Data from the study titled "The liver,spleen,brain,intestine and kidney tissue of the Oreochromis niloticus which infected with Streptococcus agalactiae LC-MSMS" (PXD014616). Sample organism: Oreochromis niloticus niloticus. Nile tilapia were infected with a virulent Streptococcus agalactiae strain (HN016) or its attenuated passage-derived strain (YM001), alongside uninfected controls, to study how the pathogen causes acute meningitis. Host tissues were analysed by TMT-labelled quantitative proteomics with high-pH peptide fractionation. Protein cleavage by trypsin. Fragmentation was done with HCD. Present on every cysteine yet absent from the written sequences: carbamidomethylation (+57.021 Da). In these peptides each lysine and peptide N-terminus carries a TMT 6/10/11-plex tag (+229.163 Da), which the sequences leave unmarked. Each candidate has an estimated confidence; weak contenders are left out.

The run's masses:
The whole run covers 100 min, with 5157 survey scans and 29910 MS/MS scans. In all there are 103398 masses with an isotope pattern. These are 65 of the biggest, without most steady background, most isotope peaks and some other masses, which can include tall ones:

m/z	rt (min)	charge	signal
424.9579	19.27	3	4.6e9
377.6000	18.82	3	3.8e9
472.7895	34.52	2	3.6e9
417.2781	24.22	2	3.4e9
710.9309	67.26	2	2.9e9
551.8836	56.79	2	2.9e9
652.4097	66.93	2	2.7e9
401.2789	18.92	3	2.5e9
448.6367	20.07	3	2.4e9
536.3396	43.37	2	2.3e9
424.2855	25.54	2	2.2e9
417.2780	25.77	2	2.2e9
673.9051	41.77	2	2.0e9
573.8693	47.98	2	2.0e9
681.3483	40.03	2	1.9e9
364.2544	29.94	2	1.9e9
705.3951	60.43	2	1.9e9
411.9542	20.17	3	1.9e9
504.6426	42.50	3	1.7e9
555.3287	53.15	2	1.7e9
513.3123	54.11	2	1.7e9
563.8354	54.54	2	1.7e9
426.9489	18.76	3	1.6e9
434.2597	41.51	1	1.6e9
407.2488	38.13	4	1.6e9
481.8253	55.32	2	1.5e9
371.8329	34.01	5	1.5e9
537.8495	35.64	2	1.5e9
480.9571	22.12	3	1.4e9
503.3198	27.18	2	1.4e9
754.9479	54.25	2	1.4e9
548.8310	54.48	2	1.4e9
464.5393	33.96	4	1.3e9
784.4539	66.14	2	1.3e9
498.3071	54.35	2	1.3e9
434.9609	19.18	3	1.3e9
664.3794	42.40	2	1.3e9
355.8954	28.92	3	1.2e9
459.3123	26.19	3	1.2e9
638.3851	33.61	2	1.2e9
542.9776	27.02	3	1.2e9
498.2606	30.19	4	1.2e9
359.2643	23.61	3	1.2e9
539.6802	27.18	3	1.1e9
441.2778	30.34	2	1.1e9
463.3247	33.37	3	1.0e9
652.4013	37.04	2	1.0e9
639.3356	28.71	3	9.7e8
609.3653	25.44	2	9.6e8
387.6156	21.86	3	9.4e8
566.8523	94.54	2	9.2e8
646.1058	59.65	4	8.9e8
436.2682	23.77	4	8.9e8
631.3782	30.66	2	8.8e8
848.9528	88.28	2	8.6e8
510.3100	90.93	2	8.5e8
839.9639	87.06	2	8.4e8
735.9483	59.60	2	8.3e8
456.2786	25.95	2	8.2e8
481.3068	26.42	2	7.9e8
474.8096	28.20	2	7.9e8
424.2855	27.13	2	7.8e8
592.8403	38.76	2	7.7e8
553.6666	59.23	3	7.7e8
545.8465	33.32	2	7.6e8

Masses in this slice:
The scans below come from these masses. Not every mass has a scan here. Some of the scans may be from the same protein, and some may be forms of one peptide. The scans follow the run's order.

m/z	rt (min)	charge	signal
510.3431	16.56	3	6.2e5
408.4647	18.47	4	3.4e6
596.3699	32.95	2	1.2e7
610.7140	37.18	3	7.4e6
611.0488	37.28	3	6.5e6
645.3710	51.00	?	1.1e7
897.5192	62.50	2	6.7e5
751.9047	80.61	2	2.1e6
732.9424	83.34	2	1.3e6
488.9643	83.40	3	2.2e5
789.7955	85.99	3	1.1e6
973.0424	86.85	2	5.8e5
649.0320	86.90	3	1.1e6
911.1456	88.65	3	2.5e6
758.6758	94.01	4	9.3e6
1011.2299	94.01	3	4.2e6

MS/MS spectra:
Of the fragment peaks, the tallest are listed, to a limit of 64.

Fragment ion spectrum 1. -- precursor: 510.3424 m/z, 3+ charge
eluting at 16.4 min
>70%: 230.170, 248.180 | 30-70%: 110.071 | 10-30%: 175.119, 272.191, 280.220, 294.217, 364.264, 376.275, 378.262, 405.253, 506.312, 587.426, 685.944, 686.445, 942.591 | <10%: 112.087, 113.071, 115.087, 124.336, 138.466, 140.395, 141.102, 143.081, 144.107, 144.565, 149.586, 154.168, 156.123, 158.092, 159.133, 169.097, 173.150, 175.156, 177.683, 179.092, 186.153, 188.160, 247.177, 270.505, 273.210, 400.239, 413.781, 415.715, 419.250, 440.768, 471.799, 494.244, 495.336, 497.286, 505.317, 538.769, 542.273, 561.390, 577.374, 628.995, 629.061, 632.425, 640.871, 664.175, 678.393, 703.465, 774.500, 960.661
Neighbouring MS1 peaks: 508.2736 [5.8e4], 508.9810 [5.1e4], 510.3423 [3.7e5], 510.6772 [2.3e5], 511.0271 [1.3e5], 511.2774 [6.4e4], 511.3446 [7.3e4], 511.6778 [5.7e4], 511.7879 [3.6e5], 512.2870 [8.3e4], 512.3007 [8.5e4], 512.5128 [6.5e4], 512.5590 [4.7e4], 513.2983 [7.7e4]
Proposed sequence: unassigned

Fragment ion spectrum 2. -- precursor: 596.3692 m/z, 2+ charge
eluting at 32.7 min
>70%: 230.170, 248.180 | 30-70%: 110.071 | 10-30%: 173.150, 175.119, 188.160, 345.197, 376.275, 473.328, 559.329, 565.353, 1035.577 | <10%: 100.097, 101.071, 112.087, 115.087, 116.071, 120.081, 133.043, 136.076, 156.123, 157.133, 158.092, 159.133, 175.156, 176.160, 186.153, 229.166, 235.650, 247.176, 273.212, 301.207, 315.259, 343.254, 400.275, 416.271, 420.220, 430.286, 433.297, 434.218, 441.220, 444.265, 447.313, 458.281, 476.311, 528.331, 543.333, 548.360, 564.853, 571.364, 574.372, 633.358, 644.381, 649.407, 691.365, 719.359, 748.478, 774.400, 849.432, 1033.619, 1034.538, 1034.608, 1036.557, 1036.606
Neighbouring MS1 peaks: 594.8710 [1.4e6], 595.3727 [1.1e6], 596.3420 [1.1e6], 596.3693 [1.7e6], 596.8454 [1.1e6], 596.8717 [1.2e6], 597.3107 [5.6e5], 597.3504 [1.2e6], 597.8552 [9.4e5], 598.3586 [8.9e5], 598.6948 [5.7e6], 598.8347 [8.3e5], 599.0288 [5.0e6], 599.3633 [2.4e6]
Proposed sequence: DVVTTAK (confidence 90%)
Identified fragments: whole tag 230.170 | b1 345.197 | y1 376.275 | a2 416.271 | y2-17 430.286 | b2 444.265 | y2 447.313 | b3 543.333 | y3 548.360 | b4 644.381 | y4 649.407 | y5 748.478

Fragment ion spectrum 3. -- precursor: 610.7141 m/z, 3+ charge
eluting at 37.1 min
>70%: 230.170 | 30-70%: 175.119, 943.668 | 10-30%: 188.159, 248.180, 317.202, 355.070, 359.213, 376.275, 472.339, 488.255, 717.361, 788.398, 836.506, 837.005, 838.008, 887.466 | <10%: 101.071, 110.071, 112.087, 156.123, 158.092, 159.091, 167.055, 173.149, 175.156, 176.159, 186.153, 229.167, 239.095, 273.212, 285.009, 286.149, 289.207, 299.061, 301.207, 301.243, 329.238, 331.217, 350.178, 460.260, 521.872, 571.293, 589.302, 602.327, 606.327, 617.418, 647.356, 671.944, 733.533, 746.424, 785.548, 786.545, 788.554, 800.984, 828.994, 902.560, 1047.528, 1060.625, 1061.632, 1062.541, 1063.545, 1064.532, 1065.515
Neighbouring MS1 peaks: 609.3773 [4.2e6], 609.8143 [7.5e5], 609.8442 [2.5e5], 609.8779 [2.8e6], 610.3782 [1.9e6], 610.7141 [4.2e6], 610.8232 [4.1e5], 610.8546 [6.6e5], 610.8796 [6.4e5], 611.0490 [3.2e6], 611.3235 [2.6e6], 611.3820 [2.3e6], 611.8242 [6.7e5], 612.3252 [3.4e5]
Proposed sequence: EETQAVPLKK (confidence 99%)
Identified fragments: imm. Q 101.071 | whole tag 230.170 | a1 331.217 | b1 359.213 | y1 376.275 | a2 460.260 | y4^2+ 472.339 | b2 488.255 | y5^2+ 521.872 | b3-18 571.293 | b3 589.302 | y8^2+ 671.944 | b4 717.361 | y2 733.533 | b5 788.398 | b6 887.466 | y4 943.668

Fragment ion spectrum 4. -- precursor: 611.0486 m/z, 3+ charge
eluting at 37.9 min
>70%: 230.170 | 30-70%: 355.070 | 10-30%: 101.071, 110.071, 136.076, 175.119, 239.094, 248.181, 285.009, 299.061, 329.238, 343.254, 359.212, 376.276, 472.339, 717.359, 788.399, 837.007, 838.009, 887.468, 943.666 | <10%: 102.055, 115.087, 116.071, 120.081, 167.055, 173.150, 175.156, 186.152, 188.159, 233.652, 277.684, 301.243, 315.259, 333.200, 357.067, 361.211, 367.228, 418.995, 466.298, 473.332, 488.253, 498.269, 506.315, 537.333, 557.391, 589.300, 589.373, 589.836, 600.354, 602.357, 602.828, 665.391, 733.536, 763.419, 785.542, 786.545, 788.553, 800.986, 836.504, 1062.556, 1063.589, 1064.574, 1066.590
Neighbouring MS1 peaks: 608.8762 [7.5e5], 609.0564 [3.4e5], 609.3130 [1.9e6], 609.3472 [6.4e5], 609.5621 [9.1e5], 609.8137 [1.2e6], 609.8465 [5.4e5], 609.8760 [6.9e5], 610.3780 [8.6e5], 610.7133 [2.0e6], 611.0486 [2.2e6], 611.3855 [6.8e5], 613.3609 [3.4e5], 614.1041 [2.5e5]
Proposed sequence: EETQAVPLKK with an M+1 precursor (confidence 99%)
Identified fragments: imm. Q 101.071 | imm. E 102.055 | whole tag 230.170 | b1 359.212 | y1 376.276 | y4^2+ 472.339 | b2 488.253 | y6^2+ 557.391 | b3 589.300 | b4 717.359 | y2 733.536 | b5 788.399 | b6 887.468 | y4 943.666

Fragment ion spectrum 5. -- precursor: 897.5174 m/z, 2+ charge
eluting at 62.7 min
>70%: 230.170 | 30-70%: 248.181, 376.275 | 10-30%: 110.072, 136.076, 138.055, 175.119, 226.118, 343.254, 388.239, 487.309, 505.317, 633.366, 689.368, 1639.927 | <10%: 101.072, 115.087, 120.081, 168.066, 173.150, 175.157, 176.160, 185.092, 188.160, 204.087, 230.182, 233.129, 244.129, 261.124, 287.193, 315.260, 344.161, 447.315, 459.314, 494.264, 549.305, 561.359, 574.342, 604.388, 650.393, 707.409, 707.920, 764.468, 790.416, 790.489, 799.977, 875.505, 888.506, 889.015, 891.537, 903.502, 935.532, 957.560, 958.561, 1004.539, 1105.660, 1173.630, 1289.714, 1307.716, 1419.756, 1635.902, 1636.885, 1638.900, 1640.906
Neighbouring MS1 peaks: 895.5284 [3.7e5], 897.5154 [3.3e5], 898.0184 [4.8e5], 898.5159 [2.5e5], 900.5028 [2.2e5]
Proposed sequence: GTVSDTLTSVVEK (confidence 99%)
Identified fragments: whole tag 230.170 | b1 287.193 | y1 376.275 | b2 388.239 | a3 459.314 | b3 487.309 | y2 505.317 | b4 574.342 | y3 604.388 | b5 689.368 | b6 790.416 | y5 790.489 | a7 875.505 | precursor-18^2+ 888.506 | precursor-17^2+ 889.015 | y6 891.537 | b7 903.502 | b8 1004.539 | y8 1105.660 | b11 1289.714 | y10 1307.716

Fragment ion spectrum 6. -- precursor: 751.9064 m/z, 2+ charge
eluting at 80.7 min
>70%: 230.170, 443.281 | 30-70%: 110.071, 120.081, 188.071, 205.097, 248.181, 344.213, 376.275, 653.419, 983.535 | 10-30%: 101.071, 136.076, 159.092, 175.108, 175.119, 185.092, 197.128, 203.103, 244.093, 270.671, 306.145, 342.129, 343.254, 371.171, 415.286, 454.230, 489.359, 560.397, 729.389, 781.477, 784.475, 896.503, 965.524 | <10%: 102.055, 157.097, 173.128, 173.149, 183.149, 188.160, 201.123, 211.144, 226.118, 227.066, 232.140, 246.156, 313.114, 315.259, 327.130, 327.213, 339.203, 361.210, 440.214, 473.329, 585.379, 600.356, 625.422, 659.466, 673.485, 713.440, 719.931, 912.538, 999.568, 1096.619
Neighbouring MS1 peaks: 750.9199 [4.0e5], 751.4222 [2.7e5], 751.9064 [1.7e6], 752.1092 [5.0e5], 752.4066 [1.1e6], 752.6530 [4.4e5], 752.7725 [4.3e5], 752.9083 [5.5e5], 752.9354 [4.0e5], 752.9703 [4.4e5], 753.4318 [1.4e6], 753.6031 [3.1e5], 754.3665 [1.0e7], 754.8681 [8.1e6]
Proposed sequence: not identified

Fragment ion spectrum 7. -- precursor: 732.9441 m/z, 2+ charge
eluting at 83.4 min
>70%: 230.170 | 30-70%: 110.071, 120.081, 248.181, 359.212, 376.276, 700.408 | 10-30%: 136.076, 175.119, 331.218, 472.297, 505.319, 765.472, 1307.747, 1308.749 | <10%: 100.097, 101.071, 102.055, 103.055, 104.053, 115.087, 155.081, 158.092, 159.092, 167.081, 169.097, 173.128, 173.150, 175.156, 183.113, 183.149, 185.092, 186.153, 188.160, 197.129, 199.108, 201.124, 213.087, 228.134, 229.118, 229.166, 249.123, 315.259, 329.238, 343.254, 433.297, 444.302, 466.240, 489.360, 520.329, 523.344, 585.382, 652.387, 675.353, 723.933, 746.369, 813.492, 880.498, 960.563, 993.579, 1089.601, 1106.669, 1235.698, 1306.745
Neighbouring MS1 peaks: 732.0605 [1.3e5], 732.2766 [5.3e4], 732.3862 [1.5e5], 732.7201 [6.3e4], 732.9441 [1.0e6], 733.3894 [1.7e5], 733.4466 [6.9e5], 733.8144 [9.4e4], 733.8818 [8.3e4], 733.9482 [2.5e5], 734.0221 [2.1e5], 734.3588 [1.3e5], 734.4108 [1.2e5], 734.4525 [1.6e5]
Proposed sequence: EIIDLFEK (confidence 90%)
Identified fragments: imm. E 102.055 | imm. F 120.081 | ID-28 internal 201.124 | ID internal 229.118 | whole tag 230.170 | a1 331.218 | b1 359.212 | y1 376.276 | a2 444.302 | b2 472.297 | y2 505.319 | b3 585.382 | y3 652.387 | b4 700.408 | precursor-18^2+ 723.933 | y4 765.472 | b5 813.492 | y5 880.498 | b6 960.563 | y6 993.579 | b7 1089.601 | y7 1106.669

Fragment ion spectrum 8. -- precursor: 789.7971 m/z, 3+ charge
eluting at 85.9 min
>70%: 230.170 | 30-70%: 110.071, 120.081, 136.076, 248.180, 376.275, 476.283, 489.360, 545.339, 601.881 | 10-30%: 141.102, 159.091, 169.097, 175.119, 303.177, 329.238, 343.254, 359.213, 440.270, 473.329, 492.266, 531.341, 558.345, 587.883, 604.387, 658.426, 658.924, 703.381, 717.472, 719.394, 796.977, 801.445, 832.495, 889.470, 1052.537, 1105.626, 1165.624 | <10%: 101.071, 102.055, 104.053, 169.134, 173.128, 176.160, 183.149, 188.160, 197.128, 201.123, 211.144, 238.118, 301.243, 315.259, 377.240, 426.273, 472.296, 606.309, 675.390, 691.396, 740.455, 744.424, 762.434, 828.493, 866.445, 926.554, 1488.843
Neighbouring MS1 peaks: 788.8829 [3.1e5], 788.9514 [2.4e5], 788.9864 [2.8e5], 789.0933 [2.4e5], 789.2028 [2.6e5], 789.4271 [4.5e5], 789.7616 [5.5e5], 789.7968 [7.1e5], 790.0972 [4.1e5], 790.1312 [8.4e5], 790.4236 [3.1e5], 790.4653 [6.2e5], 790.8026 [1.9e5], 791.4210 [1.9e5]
Proposed sequence: EYKPLILYNAIDSLTR (confidence 99%)
Identified fragments: imm. E 102.055 | imm. Y 136.076 | y1 175.119 | whole tag 230.170 | b1 359.213 | b3^2+ 440.270 | y4 476.283 | b5^2+ 545.339 | b6^2+ 601.881 | b7^2+ 658.426 | b7^2+ isotope 658.924 | b9^2+ 796.977 | b10^2+ 832.495 | y8 889.470 | y9 1052.537 | y10 1165.624 | y13 1488.843

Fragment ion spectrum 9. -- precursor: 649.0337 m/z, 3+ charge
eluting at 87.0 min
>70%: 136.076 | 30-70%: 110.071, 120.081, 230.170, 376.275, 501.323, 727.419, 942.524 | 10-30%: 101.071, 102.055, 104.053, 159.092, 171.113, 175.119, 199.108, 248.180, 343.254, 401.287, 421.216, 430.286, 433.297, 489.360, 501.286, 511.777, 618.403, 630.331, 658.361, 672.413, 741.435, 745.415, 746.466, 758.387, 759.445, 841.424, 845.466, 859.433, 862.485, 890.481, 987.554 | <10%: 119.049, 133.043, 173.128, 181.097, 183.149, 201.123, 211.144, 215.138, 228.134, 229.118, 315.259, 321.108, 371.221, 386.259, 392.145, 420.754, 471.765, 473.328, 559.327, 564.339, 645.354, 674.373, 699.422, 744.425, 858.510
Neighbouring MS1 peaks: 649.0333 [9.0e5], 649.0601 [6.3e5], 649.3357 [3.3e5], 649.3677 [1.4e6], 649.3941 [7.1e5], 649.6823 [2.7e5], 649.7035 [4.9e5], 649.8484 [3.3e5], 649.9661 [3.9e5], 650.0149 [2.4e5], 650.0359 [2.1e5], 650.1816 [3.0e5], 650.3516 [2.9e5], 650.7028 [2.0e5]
Proposed sequence: ISAPEYIPTVEDILR (confidence 99%)
Identified fragments: imm. E 102.055 | imm. Y 136.076 | y1 175.119 | whole tag 230.170 | a1 315.259 | b1 343.254 | y3 401.287 | b2 430.286 | y8^2+ 471.765 | a3 473.328 | b3 501.323 | y5 645.354 | a5 699.422 | b5 727.419 | y6 744.425 | y7 845.466 | a6 862.485 | b6 890.481 | y8 942.524

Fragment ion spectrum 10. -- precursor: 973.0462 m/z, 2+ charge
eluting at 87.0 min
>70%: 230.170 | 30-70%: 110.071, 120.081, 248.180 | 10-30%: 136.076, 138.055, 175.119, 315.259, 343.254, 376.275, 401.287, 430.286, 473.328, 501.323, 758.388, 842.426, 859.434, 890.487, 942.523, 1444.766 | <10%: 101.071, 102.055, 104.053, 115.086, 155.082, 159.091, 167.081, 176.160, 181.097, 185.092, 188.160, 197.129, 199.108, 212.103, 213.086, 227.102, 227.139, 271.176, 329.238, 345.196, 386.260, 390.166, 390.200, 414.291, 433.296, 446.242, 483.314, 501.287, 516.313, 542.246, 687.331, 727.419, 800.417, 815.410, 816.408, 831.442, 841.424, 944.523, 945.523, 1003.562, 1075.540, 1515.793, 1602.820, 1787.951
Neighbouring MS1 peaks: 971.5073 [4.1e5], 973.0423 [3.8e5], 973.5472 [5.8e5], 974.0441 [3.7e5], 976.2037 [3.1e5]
Same neutral mass as scan 9, at another charge and at about the same time. Recurring here: that scan's b1, b2, b3, b5, b6, y1, y3 and y8.
Proposed sequence: ISAPEYIPTVEDILR (confidence 99%)
Identified fragments: imm. E 102.055 | imm. Y 136.076 | y1 175.119 | whole tag 230.170 | y2-17 271.176 | a1 315.259 | b1 343.254 | PEY internal 390.166 | y3 401.287 | b2 430.286 | a3 473.328 | b3-18 483.314 | b3 501.323 | y4 516.313 | PTVED internal 542.246 | b5 727.419 | b6 890.487 | y8 942.523 | b7 1003.562 | y12 1444.766 | y13 1515.793

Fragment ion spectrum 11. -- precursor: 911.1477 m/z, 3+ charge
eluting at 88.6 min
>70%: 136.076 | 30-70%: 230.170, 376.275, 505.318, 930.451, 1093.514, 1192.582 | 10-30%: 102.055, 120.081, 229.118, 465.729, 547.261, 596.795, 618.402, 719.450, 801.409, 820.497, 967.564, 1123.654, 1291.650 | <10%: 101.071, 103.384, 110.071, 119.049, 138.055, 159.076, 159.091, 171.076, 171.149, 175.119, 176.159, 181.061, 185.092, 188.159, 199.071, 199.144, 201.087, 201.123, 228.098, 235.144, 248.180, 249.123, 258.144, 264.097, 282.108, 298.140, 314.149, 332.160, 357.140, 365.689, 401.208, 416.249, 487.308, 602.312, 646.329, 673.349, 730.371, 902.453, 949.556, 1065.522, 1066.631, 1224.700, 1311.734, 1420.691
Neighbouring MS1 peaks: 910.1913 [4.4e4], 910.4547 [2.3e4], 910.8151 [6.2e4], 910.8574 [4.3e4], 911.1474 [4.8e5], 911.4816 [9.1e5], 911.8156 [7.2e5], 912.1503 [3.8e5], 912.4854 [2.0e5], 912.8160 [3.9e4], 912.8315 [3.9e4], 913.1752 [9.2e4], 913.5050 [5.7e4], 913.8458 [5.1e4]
Proposed sequence: WGEAGAEYVVESTGVFTTIEK (confidence 99%)
Identified fragments: imm. E 102.055 | imm. F 120.081 | imm. Y 136.076 | TG internal 159.076 | imm. W 159.091 | VV-28 internal 171.149 | VV internal 199.144 | EA internal 201.087 | VE-28 internal 201.123 | VE internal 229.118 | whole tag 230.170 | FT internal 249.123 | TGV internal 258.144 | y1 376.275 | b1 416.249 | y2-18 487.308 | y2 505.318 | b3 602.312 | y3 618.402 | b4 673.349 | y4 719.450 | b5 730.371 | b6 801.409 | y5 820.497 | a7 902.453 | b7 930.451 | y6-18 949.556 | y6 967.564 | a8 1065.522 | y7 1066.631 | b8 1093.514 | y8 1123.654 | b9 1192.582 | y9 1224.700 | b10 1291.650 | y10 1311.734 | b11 1420.691

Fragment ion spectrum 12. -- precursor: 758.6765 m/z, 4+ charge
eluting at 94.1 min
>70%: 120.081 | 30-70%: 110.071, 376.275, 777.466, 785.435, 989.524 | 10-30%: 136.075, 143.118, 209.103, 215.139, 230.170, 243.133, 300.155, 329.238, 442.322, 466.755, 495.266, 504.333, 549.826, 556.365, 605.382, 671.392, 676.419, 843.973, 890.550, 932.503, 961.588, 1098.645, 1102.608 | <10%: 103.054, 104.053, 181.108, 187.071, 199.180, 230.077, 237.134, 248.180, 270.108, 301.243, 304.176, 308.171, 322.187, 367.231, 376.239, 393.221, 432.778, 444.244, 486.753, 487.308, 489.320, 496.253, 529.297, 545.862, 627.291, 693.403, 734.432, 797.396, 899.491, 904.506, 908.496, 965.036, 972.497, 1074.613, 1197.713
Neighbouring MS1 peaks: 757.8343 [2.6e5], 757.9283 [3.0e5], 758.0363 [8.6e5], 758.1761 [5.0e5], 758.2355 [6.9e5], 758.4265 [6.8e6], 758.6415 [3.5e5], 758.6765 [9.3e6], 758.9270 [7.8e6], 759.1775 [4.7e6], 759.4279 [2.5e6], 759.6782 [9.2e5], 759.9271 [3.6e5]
Proposed sequence: VINDNFGIIEGLMSTVHAITATQK with an M+1 precursor (confidence 99%)
Identified fragments: imm. M 104.053 | imm. H 110.071 | imm. F 120.081 | HA-28 internal 181.108 | EG internal 187.071 | HA internal 209.103 | IT internal 215.139 | ND internal 230.077 | whole tag 230.170 | VH internal 237.134 | IE internal 243.133 | IEG internal 300.155 | a1 301.243 | VHA internal 308.171 | HAI internal 322.187 | b1 329.238 | y1 376.275 | b2 442.322 | y2-17 487.308 | y2 504.333 | y8^2+ 549.826 | b3 556.365 | y3 605.382 | b4 671.392 | y4 676.419 | y11^2+ 693.403 | y5 777.466 | b5 785.435 | y14^2+ 843.973 | y6 890.550 | y15-18^2+ 899.491 | a6 904.506 | y15^2+ 908.496 | b6 932.503 | y7 961.588 | y16^2+ 965.036 | b7-17 972.497 | b7 989.524 | a8 1074.613 | y8 1098.645 | b8 1102.608 | y9 1197.713

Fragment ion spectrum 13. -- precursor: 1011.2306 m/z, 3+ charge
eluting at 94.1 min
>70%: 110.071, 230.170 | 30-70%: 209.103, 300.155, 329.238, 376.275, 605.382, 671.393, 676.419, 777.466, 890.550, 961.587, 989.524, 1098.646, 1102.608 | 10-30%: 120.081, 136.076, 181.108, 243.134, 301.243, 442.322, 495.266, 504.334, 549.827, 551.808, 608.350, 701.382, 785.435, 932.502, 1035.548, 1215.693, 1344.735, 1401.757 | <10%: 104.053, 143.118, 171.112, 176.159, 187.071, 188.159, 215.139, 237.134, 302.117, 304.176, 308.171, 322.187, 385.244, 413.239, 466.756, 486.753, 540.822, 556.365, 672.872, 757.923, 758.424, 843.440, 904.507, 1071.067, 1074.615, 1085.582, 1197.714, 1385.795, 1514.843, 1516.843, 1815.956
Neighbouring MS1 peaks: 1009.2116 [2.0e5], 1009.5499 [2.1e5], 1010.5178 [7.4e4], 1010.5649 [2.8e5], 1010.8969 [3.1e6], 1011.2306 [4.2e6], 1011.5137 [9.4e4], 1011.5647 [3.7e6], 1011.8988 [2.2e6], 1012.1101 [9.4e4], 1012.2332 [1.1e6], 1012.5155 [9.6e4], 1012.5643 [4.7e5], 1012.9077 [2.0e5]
Proposed sequence: VINDNFGIIEGLMSTVHAITATQK with an M+1 precursor (confidence 99%)
Identified fragments: imm. M 104.053 | imm. H 110.071 | imm. F 120.081 | GI-28 internal 143.118 | GI internal 171.112 | HA-28 internal 181.108 | EG internal 187.071 | HA internal 209.103 | IT internal 215.139 | whole tag 230.170 | VH internal 237.134 | IE internal 243.134 | IEG internal 300.155 | a1 301.243 | VHA internal 308.171 | HAI internal 322.187 | b1 329.238 | y1 376.275 | GIIE internal 413.239 | b2 442.322 | y2 504.334 | y8-18^2+ 540.822 | y8^2+ 549.827 | b3 556.365 | y3 605.382 | b4 671.393 | y4 676.419 | y5 777.466 | b5 785.435 | y6 890.550 | a6 904.507 | b6 932.502 | y7 961.587 | b7 989.524 | b17^2+ 1035.548 | b18^2+ 1071.067 | a8 1074.615 | b8-17 1085.582 | y8 1098.646 | b8 1102.608 | y9 1197.714 | b9 1215.693 | b10 1344.735 | y11 1385.795 | b11 1401.757 | b12 1514.843 | y12 1516.843

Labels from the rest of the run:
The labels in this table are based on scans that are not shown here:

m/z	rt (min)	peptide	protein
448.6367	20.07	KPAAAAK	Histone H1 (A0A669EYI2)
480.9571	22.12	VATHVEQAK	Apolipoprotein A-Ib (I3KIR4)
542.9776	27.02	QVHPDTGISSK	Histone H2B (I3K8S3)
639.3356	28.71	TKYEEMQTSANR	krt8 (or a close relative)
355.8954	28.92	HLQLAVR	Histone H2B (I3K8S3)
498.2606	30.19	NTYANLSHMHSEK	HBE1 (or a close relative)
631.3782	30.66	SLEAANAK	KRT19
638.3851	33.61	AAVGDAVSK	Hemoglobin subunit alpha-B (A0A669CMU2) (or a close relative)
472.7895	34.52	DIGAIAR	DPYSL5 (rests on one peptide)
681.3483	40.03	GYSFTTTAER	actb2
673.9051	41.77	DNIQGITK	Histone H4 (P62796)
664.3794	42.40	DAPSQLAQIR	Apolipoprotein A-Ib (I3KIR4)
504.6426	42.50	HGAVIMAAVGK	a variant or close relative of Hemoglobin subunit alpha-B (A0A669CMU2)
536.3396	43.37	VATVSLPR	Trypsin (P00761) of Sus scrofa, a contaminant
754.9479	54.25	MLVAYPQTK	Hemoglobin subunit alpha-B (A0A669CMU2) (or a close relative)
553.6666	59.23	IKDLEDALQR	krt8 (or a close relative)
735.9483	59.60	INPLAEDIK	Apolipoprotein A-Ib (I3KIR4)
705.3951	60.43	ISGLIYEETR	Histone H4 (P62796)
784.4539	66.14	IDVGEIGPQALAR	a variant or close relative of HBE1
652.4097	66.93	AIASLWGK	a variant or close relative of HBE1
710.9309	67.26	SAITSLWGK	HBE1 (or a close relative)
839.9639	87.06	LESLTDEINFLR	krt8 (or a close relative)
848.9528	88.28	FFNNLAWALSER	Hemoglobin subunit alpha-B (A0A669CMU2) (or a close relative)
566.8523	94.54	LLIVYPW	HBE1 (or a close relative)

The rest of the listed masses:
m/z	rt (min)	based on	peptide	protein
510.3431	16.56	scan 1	unknown	-
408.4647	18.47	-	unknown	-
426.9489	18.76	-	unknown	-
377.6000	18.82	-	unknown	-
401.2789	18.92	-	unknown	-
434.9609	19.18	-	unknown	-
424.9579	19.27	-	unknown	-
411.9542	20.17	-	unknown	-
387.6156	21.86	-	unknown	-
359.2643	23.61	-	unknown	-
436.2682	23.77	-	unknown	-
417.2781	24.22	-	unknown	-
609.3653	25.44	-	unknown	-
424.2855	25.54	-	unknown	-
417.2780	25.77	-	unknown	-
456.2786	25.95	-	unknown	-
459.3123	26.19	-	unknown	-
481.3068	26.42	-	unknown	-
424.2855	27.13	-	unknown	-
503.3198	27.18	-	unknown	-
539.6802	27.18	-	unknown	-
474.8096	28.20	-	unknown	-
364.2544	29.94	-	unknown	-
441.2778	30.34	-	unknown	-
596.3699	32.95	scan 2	DVVTTAK	PLIN2
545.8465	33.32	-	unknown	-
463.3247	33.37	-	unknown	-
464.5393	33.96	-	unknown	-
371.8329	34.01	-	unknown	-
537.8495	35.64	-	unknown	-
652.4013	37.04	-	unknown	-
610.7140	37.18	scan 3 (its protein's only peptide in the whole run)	EETQAVPLKK	SERBP1 (rests on one peptide)
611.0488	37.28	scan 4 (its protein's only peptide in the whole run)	EETQAVPLKK with an M+1 precursor	SERBP1 (rests on one peptide)
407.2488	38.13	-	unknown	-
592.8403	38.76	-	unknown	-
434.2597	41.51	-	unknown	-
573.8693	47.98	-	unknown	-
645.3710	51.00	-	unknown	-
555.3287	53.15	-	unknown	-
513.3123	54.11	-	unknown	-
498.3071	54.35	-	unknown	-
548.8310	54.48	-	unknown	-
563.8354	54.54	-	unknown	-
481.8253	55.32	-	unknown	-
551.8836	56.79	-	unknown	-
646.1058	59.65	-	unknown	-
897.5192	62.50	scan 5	GTVSDTLTSVVEK	PLIN2
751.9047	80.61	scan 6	unknown	-
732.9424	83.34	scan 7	EIIDLFEK	DIAPH2
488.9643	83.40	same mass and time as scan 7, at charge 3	EIIDLFEK	DIAPH2
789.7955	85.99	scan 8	EYKPLILYNAIDSLTR	GNAZ
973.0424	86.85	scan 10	ISAPEYIPTVEDILR	GNAZ
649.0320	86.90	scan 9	ISAPEYIPTVEDILR	GNAZ
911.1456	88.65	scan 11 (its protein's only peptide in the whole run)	WGEAGAEYVVESTGVFTTIEK	GAPDH (rests on one peptide)
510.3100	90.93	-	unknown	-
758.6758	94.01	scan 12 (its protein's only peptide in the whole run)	VINDNFGIIEGLMSTVHAITATQK with an M+1 precursor	GAPDH (rests on one peptide)
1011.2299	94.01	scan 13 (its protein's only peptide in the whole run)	VINDNFGIIEGLMSTVHAITATQK with an M+1 precursor	GAPDH (rests on one peptide)

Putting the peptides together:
- Scans 2 and 5: 2 peptides of Perilipin (PLIN2, I3JQ81). These scans cover residues 110-116 and 128-140 of its 442 residues.
- Scans 8, 9 and 10: 2 peptides of G protein subunit alpha z (GNAZ, I3J6S9). These scans cover residues 68-83 and 163-177 of its 355 residues.
- Scans 11, 12 and 13: 2 peptides of Glyceraldehyde-3-phosphate dehydrogenase (GAPDH, A0A669BCB7). These scans cover residues 85-105 and 161-184 of its 359 residues.